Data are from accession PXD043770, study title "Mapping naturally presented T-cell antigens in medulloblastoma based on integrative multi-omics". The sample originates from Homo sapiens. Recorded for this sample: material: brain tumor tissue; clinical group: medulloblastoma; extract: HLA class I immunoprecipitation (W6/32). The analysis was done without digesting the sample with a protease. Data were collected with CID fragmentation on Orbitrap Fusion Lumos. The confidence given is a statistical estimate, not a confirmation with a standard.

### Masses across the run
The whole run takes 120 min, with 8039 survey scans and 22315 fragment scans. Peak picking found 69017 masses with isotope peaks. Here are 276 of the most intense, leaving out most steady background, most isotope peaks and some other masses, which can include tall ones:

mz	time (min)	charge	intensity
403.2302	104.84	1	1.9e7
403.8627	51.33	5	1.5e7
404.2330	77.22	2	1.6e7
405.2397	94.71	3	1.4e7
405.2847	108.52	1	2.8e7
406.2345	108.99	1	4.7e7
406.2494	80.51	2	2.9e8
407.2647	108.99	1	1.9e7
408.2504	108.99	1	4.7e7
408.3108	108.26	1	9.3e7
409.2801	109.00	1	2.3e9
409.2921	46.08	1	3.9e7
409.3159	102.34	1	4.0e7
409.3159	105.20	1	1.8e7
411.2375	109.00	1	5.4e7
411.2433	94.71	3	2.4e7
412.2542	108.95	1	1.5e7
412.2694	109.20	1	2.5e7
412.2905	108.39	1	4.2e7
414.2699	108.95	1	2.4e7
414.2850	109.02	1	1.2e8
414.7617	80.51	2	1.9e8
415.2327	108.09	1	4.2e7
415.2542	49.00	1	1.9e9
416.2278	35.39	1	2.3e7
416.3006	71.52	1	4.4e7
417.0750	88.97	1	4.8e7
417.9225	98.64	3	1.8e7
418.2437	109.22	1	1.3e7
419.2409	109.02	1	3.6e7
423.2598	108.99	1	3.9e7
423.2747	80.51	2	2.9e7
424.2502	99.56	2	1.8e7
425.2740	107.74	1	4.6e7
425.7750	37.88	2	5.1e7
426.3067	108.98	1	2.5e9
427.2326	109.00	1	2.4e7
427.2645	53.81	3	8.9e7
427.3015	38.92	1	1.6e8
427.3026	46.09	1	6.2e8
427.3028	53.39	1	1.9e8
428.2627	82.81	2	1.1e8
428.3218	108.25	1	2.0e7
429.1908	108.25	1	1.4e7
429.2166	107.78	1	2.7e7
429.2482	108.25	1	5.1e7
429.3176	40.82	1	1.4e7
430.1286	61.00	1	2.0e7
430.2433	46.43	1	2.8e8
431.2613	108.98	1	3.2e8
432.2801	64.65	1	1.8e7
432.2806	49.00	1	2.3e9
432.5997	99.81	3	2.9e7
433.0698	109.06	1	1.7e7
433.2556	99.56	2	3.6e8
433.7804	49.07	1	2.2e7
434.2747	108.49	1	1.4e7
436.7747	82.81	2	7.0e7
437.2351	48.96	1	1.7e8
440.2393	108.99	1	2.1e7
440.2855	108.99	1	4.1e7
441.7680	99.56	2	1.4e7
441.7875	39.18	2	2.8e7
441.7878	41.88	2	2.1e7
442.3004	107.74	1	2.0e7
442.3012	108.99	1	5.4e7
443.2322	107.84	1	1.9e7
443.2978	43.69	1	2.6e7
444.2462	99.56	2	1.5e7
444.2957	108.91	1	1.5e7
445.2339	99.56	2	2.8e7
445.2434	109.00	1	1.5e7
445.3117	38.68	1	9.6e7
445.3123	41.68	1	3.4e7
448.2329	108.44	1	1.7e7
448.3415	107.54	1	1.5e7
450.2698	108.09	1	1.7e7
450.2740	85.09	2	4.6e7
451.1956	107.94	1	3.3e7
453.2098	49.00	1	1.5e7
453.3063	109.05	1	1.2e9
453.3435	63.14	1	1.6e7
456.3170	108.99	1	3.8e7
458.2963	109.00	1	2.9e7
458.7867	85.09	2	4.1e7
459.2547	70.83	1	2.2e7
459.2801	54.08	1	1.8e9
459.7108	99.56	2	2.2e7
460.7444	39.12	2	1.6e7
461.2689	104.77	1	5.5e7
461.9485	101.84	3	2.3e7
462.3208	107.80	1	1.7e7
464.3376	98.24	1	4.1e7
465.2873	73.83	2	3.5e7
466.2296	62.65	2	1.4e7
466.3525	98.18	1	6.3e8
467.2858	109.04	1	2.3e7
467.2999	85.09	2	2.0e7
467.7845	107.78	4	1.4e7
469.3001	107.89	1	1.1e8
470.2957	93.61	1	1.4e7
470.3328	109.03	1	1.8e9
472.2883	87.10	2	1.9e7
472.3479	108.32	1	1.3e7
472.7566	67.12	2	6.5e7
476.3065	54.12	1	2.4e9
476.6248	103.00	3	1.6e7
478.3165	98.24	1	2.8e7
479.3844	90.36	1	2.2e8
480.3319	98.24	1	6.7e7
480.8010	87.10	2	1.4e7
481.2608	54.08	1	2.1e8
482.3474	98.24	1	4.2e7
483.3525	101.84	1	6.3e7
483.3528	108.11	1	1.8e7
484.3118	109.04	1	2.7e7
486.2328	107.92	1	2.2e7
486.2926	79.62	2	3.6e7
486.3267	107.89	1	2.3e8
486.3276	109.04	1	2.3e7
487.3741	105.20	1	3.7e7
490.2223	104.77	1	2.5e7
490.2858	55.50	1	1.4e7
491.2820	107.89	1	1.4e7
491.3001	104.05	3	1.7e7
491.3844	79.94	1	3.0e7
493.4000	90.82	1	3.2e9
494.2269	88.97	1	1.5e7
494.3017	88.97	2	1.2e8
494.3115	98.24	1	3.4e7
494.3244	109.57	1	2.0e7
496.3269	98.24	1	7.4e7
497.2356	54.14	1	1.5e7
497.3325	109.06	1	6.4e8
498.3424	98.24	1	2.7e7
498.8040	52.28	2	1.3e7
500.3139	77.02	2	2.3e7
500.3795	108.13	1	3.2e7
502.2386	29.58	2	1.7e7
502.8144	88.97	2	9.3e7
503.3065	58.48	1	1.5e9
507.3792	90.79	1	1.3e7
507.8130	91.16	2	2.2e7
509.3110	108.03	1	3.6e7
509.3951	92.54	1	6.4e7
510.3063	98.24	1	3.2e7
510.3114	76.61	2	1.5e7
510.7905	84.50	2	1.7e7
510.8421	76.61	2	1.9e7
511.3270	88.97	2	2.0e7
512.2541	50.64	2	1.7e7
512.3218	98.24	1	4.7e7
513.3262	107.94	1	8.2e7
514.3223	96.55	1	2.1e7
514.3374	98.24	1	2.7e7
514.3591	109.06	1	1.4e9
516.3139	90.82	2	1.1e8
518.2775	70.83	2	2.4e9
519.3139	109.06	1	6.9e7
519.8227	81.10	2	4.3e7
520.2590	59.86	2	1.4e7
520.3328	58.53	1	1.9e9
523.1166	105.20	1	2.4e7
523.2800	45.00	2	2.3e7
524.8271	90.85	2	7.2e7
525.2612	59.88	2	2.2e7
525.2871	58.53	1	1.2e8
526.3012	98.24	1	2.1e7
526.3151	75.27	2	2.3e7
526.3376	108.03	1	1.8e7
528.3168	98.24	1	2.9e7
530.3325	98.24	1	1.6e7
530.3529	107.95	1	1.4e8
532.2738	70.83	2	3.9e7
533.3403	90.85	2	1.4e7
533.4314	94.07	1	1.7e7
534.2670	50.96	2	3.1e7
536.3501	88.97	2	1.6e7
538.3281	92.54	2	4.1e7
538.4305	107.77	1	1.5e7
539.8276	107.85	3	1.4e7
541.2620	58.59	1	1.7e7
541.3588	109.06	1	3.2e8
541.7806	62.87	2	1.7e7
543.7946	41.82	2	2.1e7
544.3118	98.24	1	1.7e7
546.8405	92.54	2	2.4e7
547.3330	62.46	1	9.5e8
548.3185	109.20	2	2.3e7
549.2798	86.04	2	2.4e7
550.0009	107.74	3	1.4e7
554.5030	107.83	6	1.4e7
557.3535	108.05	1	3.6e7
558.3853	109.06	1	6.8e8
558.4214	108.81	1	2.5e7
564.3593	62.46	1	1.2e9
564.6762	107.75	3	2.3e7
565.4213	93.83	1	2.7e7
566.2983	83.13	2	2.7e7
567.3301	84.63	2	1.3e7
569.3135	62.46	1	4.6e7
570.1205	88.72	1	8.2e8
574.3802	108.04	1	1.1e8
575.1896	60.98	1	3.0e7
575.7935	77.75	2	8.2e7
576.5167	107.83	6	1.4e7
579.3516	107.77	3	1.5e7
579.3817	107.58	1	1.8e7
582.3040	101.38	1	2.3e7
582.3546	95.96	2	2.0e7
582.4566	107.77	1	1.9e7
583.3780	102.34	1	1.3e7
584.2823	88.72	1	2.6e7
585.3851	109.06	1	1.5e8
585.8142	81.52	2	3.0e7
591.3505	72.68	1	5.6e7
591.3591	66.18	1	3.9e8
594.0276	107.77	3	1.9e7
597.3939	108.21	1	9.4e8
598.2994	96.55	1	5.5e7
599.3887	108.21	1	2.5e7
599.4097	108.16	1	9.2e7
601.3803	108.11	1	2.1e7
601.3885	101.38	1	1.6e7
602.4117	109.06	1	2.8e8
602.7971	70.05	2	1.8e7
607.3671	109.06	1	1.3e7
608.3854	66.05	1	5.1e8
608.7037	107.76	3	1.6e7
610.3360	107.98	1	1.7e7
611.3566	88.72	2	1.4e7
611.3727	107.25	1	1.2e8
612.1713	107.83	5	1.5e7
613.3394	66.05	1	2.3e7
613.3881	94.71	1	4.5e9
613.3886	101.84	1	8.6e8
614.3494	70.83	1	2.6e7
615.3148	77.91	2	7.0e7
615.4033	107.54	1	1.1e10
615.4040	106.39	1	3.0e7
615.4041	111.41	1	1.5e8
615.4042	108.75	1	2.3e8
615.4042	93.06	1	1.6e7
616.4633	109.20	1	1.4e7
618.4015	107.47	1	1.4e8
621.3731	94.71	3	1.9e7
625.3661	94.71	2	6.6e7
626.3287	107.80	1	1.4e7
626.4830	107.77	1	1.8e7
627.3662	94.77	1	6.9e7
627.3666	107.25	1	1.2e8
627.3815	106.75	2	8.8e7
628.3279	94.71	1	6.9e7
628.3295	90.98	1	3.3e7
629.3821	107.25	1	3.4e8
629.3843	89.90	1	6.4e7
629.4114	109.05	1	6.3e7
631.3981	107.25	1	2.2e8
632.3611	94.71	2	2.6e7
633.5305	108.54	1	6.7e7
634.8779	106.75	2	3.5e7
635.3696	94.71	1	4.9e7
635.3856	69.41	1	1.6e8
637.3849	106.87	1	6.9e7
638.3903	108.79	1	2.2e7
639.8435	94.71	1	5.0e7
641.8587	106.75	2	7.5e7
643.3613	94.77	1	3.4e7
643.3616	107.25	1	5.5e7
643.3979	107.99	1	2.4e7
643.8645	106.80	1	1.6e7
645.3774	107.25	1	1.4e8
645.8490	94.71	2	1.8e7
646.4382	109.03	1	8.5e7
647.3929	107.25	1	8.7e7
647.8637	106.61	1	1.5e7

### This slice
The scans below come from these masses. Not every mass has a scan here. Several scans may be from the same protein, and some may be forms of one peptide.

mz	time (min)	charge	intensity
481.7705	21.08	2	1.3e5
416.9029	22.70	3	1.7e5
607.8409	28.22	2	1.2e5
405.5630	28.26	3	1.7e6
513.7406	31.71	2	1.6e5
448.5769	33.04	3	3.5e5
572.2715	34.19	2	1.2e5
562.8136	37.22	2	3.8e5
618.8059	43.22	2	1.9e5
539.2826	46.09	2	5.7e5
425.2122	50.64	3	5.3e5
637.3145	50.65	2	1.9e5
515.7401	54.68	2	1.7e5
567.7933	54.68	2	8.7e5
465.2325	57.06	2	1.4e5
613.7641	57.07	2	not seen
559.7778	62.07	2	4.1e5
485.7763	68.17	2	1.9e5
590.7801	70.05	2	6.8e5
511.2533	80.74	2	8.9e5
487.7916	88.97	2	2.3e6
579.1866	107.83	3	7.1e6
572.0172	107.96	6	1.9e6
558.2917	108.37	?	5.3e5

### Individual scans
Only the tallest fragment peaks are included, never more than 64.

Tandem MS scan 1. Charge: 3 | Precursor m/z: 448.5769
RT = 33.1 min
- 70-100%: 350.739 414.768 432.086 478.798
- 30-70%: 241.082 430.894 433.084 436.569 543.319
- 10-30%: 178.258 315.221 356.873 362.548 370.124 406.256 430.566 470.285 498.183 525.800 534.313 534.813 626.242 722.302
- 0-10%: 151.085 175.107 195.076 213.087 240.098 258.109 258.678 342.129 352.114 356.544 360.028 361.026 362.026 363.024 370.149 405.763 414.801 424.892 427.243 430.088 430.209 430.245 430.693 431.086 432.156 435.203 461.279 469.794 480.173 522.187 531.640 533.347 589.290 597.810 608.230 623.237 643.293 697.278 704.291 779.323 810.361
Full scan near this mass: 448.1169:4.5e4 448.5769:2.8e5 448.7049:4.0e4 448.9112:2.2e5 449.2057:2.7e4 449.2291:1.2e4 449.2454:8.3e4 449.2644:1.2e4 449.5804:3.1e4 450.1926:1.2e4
Top hit: EEEQQALQKKL
Match probability: 99%
Peak annotations:
ion	m/z
internal EQ-H2O	240.098
b2-H2O	241.082
internal EQ	258.109
y4++	258.678
y5++	315.221
y6++	350.739
y9+++	362.548
b3-H2O	370.124
y7-NH3++	406.256
y7++	414.768
y8-NH3++	470.285
y8++	478.798
b4-H2O	498.183
y9-H2O++	534.313
y9-H2O++ 13C	534.813
y9++	543.319
b10-H2O++	597.810
b5-H2O	626.242
b6-H2O	697.278
b7-H2O	810.361

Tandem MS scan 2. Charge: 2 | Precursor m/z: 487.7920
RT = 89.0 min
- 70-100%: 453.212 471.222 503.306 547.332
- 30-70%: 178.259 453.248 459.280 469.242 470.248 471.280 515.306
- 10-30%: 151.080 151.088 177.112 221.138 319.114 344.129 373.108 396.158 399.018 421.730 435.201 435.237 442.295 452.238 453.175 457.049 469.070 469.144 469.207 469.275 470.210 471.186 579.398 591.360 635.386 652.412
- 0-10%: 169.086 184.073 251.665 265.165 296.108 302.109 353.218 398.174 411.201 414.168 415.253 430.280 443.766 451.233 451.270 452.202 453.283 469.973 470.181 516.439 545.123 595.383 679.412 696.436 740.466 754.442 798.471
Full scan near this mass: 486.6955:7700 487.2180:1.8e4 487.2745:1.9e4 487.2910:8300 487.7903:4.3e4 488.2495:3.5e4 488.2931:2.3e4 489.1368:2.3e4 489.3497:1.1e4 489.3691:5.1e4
Top hit: unassigned

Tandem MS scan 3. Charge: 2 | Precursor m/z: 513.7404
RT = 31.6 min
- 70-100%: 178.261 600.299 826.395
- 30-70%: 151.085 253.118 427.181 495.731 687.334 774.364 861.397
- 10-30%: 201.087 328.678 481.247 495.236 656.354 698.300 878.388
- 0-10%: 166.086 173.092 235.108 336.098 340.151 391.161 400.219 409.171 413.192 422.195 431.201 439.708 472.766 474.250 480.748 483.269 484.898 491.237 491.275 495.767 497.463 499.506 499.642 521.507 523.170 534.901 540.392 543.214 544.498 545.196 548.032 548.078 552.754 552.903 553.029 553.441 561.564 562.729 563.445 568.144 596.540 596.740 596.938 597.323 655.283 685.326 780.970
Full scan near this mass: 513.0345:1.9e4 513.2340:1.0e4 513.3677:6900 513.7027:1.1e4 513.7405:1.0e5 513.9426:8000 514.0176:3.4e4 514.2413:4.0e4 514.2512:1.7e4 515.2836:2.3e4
Top hit: AEKDGVSSSF
Match probability: 99%
Peak annotations:
ion	m/z
y1	166.086
a2	173.092
b2	201.087
y2-H2O	235.108
y2	253.118
y3	340.151
internal KDGV	400.219
y4-H2O	409.171
b9-H2O++	422.195
y4	427.181
b9++	431.201
b6	600.299
b7	687.334
y7	698.300
b8	774.364
y8	826.395
b9	861.397

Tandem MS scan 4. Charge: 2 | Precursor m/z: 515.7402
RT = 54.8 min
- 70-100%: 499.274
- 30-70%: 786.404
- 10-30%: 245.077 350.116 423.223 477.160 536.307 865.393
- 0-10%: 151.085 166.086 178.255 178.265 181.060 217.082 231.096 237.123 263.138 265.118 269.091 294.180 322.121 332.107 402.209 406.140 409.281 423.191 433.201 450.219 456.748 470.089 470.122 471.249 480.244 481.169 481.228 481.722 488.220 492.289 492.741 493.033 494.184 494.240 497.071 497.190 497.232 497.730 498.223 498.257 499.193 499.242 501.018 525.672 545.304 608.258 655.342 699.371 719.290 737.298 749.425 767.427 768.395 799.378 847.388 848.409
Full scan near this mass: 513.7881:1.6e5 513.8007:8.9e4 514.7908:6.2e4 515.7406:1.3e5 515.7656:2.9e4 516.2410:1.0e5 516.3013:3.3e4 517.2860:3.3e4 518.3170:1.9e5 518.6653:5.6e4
Top hit: DESYIEKF
Match probability: 99%
Peak annotations:
ion	m/z
y1	166.086
a2	217.082
b2	245.077
y2	294.180
b3	332.107
y3	423.223
b7++	433.201
b4-H2O	477.160
y4	536.307
b5	608.258
y5	699.371
b6-H2O	719.290
b6	737.298
y6-H2O	768.395
y6	786.404
b7-H2O	847.388
b7	865.393

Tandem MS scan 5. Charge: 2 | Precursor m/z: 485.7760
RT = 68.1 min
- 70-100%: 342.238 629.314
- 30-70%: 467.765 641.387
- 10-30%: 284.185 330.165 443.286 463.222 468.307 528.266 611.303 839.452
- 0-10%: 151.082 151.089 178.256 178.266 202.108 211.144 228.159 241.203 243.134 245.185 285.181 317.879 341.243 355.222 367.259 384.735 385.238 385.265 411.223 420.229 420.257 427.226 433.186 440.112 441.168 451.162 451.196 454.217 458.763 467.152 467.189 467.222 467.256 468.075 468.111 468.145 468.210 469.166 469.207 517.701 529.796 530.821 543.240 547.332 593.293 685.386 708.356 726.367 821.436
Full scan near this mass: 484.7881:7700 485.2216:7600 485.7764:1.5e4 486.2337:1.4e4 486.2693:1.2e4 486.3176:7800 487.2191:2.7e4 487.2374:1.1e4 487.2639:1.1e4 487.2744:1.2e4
Top hit: LESPTTPLL
Match probability: 99%
Peak annotations:
ion	m/z
internal PL	211.144
b2	243.134
y2	245.185
b3	330.165
y3	342.238
y4	443.286
b5	528.266
b6-H2O	611.303
b6	629.314
y6	641.387
b7-H2O	708.356
b7	726.367
b8-H2O	821.436
b8	839.452

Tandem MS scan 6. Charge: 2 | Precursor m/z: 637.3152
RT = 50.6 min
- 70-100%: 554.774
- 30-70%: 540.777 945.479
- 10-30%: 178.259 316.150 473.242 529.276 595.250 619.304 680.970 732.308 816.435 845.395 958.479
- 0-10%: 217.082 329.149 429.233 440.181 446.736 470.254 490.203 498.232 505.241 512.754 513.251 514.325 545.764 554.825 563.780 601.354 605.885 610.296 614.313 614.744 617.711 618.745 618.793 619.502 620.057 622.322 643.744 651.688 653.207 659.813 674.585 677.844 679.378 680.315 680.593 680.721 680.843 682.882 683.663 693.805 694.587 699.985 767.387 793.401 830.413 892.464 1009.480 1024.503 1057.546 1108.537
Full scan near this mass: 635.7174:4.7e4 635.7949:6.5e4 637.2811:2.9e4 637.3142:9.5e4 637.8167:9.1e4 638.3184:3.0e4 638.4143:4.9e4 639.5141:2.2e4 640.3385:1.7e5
Top hit: SEVILHHEYF
Match probability: 99%
Peak annotations:
ion	m/z
b2	217.082
b3	316.150
y2	329.149
b4	429.233
y3-H2O	440.181
b8++	473.242
y8++	529.276
b9-H2O++	545.764
b9++	554.774
y4	595.250
b6	679.378
y5	732.308
b7	816.435
y6	845.395
b8	945.479
y7	958.479
y8	1057.546
b9	1108.537

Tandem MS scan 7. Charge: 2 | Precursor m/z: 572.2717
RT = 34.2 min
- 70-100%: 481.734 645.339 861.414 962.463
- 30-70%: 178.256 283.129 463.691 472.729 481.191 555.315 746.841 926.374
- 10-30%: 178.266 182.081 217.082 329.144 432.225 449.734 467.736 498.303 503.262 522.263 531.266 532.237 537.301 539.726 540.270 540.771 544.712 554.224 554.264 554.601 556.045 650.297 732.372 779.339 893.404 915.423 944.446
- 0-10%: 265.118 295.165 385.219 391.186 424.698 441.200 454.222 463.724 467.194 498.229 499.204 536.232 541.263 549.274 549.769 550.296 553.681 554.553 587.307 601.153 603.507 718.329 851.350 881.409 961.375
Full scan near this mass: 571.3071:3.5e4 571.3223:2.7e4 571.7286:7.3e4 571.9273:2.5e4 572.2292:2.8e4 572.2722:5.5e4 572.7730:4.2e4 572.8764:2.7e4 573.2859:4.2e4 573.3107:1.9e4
Top hit: VERIM[+15.9949]SETY
Match probability: 99%
Peak annotations:
ion	m/z
y1	182.081
internal SE	217.082
y2-H2O	265.118
y2	283.129
b3	385.219
b8-H2O++	472.729
y4-H2O	481.191
b8++	481.734
b4	498.303
y4	499.204
p-CH4SO++	540.270
p-CH4SO++ 13C	540.771
b5	645.339
b6	732.372
b7	861.414
y7	915.423
b8-H2O	944.446
b8	962.463

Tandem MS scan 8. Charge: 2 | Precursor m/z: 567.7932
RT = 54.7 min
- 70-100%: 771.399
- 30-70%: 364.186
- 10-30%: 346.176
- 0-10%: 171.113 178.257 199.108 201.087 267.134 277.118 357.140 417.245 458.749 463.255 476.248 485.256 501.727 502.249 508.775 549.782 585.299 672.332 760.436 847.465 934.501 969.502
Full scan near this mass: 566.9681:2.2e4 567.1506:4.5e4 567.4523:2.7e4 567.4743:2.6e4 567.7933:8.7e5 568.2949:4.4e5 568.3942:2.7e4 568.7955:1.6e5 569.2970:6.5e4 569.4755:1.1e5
Top hit: AEREVSVPTF
Match probability: 99%
Peak annotations:
ion	m/z
internal PT-CO	171.113
internal PT	199.108
b2	201.087
y2	267.134
y3-H2O	346.176
y3	364.186
y8-H2O++	458.749
y4	463.255
b9-H2O++	476.248
b9++	485.256
b5	585.299
b6	672.332
b7	771.399
y8	934.501
b9	969.502

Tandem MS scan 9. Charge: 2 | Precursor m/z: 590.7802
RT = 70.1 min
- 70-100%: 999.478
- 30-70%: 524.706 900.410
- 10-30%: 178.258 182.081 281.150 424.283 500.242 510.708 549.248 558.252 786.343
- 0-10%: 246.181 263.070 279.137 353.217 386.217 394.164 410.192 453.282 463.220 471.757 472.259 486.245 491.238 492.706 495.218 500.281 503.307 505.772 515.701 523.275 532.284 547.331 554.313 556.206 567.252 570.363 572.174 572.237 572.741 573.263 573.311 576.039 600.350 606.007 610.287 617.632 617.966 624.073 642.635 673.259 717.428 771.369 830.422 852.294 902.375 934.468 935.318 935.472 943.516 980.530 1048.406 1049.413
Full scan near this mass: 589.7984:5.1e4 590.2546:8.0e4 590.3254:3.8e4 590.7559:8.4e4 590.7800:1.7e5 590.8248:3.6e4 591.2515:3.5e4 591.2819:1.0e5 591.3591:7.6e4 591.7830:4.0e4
Top hit: DELHYLEVY
Match probability: 99%
Peak annotations:
ion	m/z
y1	182.081
y2	281.150
y3	410.192
b8-H2O++	491.238
b4	495.218
b8++	500.242
y4	523.275
b6	771.369
b7	900.410
b8	999.478

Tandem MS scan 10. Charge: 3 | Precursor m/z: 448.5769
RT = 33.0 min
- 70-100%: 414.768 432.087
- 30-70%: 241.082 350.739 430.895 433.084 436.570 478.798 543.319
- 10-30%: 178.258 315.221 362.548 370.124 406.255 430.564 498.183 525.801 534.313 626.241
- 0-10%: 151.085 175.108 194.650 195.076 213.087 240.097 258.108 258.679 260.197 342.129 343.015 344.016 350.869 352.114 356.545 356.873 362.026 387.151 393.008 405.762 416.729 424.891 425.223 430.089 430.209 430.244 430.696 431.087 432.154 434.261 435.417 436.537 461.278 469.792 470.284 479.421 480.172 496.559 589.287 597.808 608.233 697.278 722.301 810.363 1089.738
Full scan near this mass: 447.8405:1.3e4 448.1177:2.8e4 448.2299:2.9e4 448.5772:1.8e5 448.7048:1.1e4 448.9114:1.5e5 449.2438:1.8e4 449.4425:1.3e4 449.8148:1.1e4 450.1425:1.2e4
The same precursor as scan 1 and at about the same time. The peaks in common include that scan's y4++, y5++, y6++, y7++, y8++, y9++ and y9+++.
Top hit: EEEQQALQKKL
Match probability: 99%
Peak annotations:
ion	m/z
y3++	194.650
internal EQ-H2O	240.097
b2-H2O	241.082
internal EQ	258.108
y4++	258.679
y2	260.197
y5++	315.221
y6++	350.739
y9+++	362.548
b3-H2O	370.124
internal EEQ	387.151
y7-NH3++	406.255
y7++	414.768
y8-NH3++	470.284
y8++	478.798
b4-H2O	498.183
y9-H2O++	534.313
y9++	543.319
b10-H2O++	597.808
b5-H2O	626.241
b6-H2O	697.278
b7-H2O	810.363

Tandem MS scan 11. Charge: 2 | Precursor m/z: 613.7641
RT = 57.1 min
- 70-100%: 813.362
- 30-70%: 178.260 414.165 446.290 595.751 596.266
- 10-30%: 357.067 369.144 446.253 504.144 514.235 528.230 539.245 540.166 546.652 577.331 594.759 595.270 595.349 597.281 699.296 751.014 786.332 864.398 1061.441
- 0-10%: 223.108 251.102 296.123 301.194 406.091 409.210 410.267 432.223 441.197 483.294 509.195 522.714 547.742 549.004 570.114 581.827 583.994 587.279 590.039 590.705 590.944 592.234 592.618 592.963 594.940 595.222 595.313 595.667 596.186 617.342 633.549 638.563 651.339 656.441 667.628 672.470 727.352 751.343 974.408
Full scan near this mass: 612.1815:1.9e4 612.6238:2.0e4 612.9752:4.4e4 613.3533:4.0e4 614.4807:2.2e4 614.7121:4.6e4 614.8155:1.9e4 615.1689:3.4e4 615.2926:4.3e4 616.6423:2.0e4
Top hit: SYYPTSSSTSF
Match probability: 99%
Peak annotations:
ion	m/z
a2	223.108
b2	251.102
b3	414.165
y4	441.197
y5	528.230
b6	699.296
b7	786.332
y8	813.362
b9	974.408
b10	1061.441

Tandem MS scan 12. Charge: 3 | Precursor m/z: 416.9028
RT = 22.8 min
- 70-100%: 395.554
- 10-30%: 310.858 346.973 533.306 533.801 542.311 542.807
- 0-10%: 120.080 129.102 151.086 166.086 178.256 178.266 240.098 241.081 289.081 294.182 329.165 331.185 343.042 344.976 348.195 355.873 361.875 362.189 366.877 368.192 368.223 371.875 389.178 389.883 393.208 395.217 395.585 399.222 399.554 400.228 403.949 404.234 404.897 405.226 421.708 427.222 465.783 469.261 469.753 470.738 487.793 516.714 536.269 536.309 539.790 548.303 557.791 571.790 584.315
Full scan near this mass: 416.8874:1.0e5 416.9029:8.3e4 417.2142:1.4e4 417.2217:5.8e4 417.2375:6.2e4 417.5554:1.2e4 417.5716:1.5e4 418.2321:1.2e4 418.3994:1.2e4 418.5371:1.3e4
Top hit: QEQKAKLEKF
Match probability: 90%
Peak annotations:
ion	m/z
imm F	120.080
y1	166.086
b2-H2O	240.098
b2-NH3	241.081
y2	294.182
b6-H2O++	348.195
y6++	368.223
b7-NH3++	405.226
b8-H2O++	469.261
b8-NH3++	469.753
y8-NH3++	487.793
b9-H2O++	533.306
b9-NH3++	533.801
y4	536.309
b9++	542.311

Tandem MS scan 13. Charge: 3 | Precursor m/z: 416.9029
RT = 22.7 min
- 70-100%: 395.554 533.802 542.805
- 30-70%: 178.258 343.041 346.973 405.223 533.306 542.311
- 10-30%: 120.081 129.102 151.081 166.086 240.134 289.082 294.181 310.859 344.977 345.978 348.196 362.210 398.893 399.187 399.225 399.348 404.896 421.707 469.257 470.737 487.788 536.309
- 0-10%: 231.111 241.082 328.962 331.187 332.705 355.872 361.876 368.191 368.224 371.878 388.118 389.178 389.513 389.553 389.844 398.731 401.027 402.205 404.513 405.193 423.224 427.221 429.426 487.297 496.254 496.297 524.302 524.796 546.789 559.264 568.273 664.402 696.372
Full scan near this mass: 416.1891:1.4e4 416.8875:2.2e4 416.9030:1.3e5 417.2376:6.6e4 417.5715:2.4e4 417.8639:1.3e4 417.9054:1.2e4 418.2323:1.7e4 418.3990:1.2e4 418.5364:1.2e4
Same precursor as scan 12 and at about the same time. Recurring here: scan 12's b9++, y1, y2, y4 and y6++.
Top hit: QEQKAKLEKF
Match probability: 99%
Peak annotations:
ion	m/z
imm F	120.081
y1	166.086
b2-NH3	241.082
y2	294.181
y5++	332.705
b6-H2O++	348.196
y6++	368.224
y3	423.224
b8-H2O++	469.257
y8-H2O++	487.297
y8-NH3++	487.788
b4-H2O	496.254
y8++	496.297
b9-H2O++	533.306
b9-NH3++	533.802
y4	536.309
b9++	542.311
b5-NH3	568.273
y5	664.402
b6-NH3	696.372

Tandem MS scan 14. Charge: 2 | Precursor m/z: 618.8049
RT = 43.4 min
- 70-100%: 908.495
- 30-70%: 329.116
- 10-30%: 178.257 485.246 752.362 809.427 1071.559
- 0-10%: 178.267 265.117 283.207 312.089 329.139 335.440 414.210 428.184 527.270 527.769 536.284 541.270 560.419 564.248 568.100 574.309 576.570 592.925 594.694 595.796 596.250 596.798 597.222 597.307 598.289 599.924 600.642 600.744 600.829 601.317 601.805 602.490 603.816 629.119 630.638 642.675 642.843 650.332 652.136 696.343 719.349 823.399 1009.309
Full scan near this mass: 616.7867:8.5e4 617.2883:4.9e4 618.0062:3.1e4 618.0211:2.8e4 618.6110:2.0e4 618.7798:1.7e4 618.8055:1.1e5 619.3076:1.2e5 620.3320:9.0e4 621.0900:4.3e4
Top hit: REQAPNLVYM[+15.9949]
Match probability: 99%
Peak annotations:
ion	m/z
y2-CH4SO	265.117
y2	329.116
b3	414.210
y3	428.184
b4	485.246
b9-NH3++	527.769
b9++	536.284
y4	541.270
b6	696.343
y6	752.362
b7	809.427
y7	823.399
b8	908.495
b9	1071.559

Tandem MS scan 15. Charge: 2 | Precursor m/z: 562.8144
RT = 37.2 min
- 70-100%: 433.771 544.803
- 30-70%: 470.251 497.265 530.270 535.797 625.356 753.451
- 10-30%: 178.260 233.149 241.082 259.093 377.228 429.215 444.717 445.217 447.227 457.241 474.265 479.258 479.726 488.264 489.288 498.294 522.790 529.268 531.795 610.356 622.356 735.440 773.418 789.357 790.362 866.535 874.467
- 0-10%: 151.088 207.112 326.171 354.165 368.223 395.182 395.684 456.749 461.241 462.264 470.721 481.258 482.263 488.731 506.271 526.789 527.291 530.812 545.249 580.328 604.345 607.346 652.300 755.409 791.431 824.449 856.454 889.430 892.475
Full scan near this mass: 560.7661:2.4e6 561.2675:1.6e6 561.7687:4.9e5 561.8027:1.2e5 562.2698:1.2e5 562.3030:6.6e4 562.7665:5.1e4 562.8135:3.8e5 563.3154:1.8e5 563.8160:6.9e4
Top hit: EEIKKYTTL
Match probability: 99%
Peak annotations:
ion	m/z
y2	233.149
b2-H2O	241.082
b2	259.093
b3-H2O	354.165
y6-H2O++	368.223
y6++	377.228
y7++	433.771
b4-H2O	482.263
b8-H2O++	488.264
y8-H2O++	489.288
y4	497.265
y8++	498.294
y5-H2O	607.346
b5-H2O	610.356
y5	625.356
y6-H2O	735.440
y6	753.451
b6-H2O	773.418
b6	791.431
y7	866.535
b7-H2O	874.467
b7	892.475

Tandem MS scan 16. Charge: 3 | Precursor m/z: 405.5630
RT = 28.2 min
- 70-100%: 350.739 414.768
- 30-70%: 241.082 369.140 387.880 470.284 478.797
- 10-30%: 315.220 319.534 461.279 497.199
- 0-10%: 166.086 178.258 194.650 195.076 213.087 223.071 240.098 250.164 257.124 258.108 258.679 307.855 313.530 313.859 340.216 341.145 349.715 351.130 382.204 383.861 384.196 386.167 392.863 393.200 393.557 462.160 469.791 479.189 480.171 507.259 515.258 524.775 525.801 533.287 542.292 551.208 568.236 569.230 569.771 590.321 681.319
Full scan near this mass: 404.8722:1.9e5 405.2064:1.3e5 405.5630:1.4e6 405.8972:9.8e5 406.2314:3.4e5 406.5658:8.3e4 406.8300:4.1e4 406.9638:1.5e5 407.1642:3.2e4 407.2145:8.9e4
Against scan 1, this peptide measures about 129.04 Da lighter. The peaks in common include scan 1's y4++, y5++, y6++, y7++ and y8++. Moved by the same mass, divided by the ion's charge: scan 1's y9+++ to 319.534 (y8+++ here).
Top hit: EEQQALQKKL
Match probability: 99%
Peak annotations:
ion	m/z
y3++	194.650
internal EQ-H2O	240.098
b2-H2O	241.082
y4-NH3++	250.164
internal QQ	257.124
internal EQ	258.108
y4++	258.679
y5++	315.220
y8+++	319.534
y6++	350.739
b3-H2O	369.140
internal EQQ	386.167
y7++	414.768
y8-NH3++	470.284
y8++	478.797
b4-H2O	497.199
b9-H2O++	533.287
b9++	542.292
b5-H2O	568.236
b6-H2O	681.319

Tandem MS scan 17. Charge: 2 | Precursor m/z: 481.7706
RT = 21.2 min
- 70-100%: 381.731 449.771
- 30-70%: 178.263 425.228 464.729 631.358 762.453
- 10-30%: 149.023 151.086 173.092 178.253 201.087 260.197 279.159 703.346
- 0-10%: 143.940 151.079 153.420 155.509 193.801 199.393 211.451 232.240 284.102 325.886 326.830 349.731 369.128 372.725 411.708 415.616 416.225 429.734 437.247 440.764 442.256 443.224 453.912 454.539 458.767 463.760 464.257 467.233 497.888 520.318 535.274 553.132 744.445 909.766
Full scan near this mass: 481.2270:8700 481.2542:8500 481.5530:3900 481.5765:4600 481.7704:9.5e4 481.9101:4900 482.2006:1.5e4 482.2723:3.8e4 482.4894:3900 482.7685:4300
Top hit: AEGGKIM[+15.9949]KI
Match probability: 99%
Peak annotations:
ion	m/z
a2	173.092
b2	201.087
y2	260.197
y7-CH4SO++	349.731
y7++	381.731
b8++	416.225
y8-H2O++	437.247
b5	443.224
p-CH4SO++	449.771
y4	520.318
b7	703.346
y7	762.453

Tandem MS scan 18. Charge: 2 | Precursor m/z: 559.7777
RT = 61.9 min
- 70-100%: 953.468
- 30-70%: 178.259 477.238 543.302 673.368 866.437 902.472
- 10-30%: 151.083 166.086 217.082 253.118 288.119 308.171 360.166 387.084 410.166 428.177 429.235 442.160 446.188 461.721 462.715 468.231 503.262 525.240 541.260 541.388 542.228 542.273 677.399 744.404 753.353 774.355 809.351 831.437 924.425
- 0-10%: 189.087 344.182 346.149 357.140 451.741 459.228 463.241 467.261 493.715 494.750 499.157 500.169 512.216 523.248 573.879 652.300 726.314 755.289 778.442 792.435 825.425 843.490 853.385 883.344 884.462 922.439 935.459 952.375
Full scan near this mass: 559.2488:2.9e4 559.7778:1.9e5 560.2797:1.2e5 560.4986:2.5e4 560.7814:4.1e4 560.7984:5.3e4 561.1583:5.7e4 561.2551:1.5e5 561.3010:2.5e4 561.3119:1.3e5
Top hit: SEASALGHLSF
Match probability: 99%
Peak annotations:
ion	m/z
y1	166.086
a2	189.087
b2	217.082
y2	253.118
b3	288.119
internal LGH	308.171
b4-H2O	357.140
b5-H2O	428.177
b5	446.188
y9++	451.741
b10-H2O++	468.231
b10++	477.238
y4	503.262
b6-H2O	541.260
y5-H2O	542.273
y6	673.368
y7	744.404
b8	753.353
y8	831.437
b9	866.437
y9-H2O	884.462
y9	902.472
b10-H2O	935.459
b10	953.468

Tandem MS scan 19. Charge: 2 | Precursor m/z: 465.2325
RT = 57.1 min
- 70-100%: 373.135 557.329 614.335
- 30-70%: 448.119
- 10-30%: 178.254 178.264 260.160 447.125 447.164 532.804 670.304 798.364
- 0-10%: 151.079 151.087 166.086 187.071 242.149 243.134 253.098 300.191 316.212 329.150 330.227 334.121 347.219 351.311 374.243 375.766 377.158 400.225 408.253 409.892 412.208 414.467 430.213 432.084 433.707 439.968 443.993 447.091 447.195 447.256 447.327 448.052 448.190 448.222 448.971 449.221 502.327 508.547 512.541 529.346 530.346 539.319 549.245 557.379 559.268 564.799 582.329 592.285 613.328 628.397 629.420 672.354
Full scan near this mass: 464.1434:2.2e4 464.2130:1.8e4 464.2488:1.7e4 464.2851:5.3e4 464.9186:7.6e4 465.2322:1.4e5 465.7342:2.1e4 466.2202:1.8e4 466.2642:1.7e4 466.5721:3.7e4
Top hit: GEADPSIQL
Match probability: 99%
Peak annotations:
ion	m/z
b2	187.071
y2-H2O	242.149
y2-NH3	243.134
y2	260.160
b4	373.135
y5-H2O	539.319
y5	557.329
b7	670.304
y6	672.354
b8	798.364

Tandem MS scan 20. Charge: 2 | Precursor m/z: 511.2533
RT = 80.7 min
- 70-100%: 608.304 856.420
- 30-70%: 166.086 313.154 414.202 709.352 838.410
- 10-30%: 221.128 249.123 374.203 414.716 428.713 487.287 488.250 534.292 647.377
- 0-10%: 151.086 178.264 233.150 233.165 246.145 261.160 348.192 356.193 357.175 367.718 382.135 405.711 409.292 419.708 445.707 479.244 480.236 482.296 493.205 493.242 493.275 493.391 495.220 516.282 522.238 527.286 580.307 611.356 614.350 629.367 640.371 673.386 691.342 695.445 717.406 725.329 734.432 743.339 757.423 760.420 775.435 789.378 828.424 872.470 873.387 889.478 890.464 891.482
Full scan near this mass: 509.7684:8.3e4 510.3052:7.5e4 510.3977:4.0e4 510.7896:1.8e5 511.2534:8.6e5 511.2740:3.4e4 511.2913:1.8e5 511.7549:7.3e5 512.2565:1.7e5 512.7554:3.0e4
Top hit: DEHLITFF
Match probability: 99%
Peak annotations:
ion	m/z
y1	166.086
internal TF-CO	221.128
internal TF	249.123
y2	313.154
b3	382.135
y3	414.202
b7-H2O++	419.708
b7++	428.713
internal EHLI	493.275
b4	495.220
y4	527.286
a5	580.307
b5	608.304
y5	640.371
b6-H2O	691.342
b6	709.352
a7	828.424
b7-H2O	838.410
b7	856.420

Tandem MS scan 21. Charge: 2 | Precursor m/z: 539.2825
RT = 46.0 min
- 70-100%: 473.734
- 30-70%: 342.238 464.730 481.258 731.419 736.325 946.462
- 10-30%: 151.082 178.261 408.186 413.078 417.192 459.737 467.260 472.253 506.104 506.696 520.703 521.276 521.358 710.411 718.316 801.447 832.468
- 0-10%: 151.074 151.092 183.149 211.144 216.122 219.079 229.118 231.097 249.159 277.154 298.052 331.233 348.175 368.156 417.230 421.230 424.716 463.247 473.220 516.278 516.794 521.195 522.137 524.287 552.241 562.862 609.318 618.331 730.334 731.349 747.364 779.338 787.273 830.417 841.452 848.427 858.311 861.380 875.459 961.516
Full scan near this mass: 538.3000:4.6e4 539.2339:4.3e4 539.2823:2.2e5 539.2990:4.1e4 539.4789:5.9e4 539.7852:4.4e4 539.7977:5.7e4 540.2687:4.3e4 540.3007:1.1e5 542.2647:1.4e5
Top hit: TEHPSPSPLL
Match probability: 99%
Peak annotations:
ion	m/z
internal PL-CO	183.149
internal PL	211.144
b2	231.097
y3	342.238
b3	368.156
b8-H2O++	408.186
b8++	417.192
b9-H2O++	464.730
b9++	473.734
b5	552.241
y7	710.411
b7-H2O	718.316
b7	736.325
b9	946.462

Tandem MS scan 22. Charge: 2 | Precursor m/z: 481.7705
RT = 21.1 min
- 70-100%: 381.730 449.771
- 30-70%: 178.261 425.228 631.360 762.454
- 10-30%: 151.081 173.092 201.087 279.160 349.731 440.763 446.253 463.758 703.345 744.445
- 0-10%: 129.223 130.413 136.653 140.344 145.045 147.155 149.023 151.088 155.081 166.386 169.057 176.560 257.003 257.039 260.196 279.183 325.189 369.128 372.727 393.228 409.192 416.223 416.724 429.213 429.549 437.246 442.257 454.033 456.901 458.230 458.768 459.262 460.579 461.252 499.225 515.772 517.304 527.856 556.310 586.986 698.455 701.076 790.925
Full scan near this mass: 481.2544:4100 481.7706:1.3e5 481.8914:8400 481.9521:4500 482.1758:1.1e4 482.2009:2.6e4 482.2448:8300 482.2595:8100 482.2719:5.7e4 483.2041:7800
Same precursor as scan 17 and at about the same time. Recurring here: that scan's b2, b7, b8++, y2, y7 and y7++.
Top hit: AEGGKIM[+15.9949]KI
Match probability: 99%
Peak annotations:
ion	m/z
a2	173.092
b2	201.087
y2	260.196
y7-CH4SO++	349.731
y7++	381.730
b8++	416.223
y8-H2O++	437.246
y8++	446.253
p-CH4SO++	449.771
b6	556.310
y7-CH4SO	698.455
b7	703.345
y7	762.454

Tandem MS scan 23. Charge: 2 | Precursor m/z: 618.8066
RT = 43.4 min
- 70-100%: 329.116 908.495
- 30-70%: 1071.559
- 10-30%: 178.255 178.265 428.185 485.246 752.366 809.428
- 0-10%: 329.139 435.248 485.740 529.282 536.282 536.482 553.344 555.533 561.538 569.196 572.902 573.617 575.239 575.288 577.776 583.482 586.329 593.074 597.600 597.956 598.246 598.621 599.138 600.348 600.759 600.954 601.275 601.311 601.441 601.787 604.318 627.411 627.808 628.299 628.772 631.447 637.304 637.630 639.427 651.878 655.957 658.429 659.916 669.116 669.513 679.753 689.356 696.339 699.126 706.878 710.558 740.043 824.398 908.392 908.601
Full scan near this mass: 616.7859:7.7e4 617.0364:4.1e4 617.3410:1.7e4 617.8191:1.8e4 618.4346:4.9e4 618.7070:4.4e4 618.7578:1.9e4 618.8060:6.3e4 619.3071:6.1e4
Same precursor as scan 14 and at about the same time. The peaks in common include that scan's b6, b7, b8, b9, b9++, y2, y3 and y6.
Top hit: REQAPNLVYM[+15.9949]
Match probability: 99%
Peak annotations:
ion	m/z
y2	329.116
y3	428.185
b4	485.246
b9++	536.282
b6	696.339
y6	752.366
b7	809.428
b8	908.495
b9	1071.559

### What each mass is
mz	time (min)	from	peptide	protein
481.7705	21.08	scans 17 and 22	AEGGKIM[+15.9949]KI	VWF
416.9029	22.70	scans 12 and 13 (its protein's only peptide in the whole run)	QEQKAKLEKF	VPS37C (rests on one peptide)
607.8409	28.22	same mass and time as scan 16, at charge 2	EEQQALQKKL	TPM2
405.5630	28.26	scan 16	EEQQALQKKL	TPM2
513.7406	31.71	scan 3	AEKDGVSSSF	HEATR6
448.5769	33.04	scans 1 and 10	EEEQQALQKKL	TPM2
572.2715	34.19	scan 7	VERIM[+15.9949]SETY	CABIN1
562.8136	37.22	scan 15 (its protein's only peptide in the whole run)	EEIKKYTTL	BMP2K (rests on one peptide)
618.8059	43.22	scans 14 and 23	REQAPNLVYM[+15.9949]	VWF
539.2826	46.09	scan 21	TEHPSPSPLL	HNRNPC
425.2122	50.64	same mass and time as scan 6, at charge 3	SEVILHHEYF	SNRNP200
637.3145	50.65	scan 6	SEVILHHEYF	SNRNP200
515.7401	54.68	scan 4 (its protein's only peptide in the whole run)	DESYIEKF	XPO6 (rests on one peptide)
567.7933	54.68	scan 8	AEREVSVPTF	FADS2
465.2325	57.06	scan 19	GEADPSIQL	HEATR6
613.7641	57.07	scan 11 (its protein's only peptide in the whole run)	SYYPTSSSTSF	EMD (rests on one peptide)
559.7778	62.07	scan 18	SEASALGHLSF	ARHGAP45
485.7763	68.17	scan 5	LESPTTPLL	TXNIP
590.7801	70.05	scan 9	DELHYLEVY	VPS35
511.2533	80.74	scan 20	DEHLITFF	SNRNP200
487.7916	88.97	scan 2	unknown	-
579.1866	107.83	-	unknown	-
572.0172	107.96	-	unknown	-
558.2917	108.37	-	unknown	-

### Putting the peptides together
- Scans 1, 10 and 16: 2 peptides of Tropomyosin beta chain (TPM2, P07951). These scans cover residues 40-50 of its 284 residues.
- Scans 3 and 19: 2 peptides of HEAT repeat-containing protein 6 (HEATR6, Q6AI08). These scans cover residues 377-386 and 722-730 of its 1181 residues.
- Scans 6 and 20: 2 peptides of U5 small nuclear ribonucleoprotein 200 kDa helicase (SNRNP200, O75643). These scans cover residues 1230-1239 and 1248-1255 of its 2136 residues.
- Scans 14, 17, 22 and 23: 2 peptides of von Willebrand factor (VWF, P04275). These scans cover residues 1597-1606 and 2703-2711 of its 2813 residues.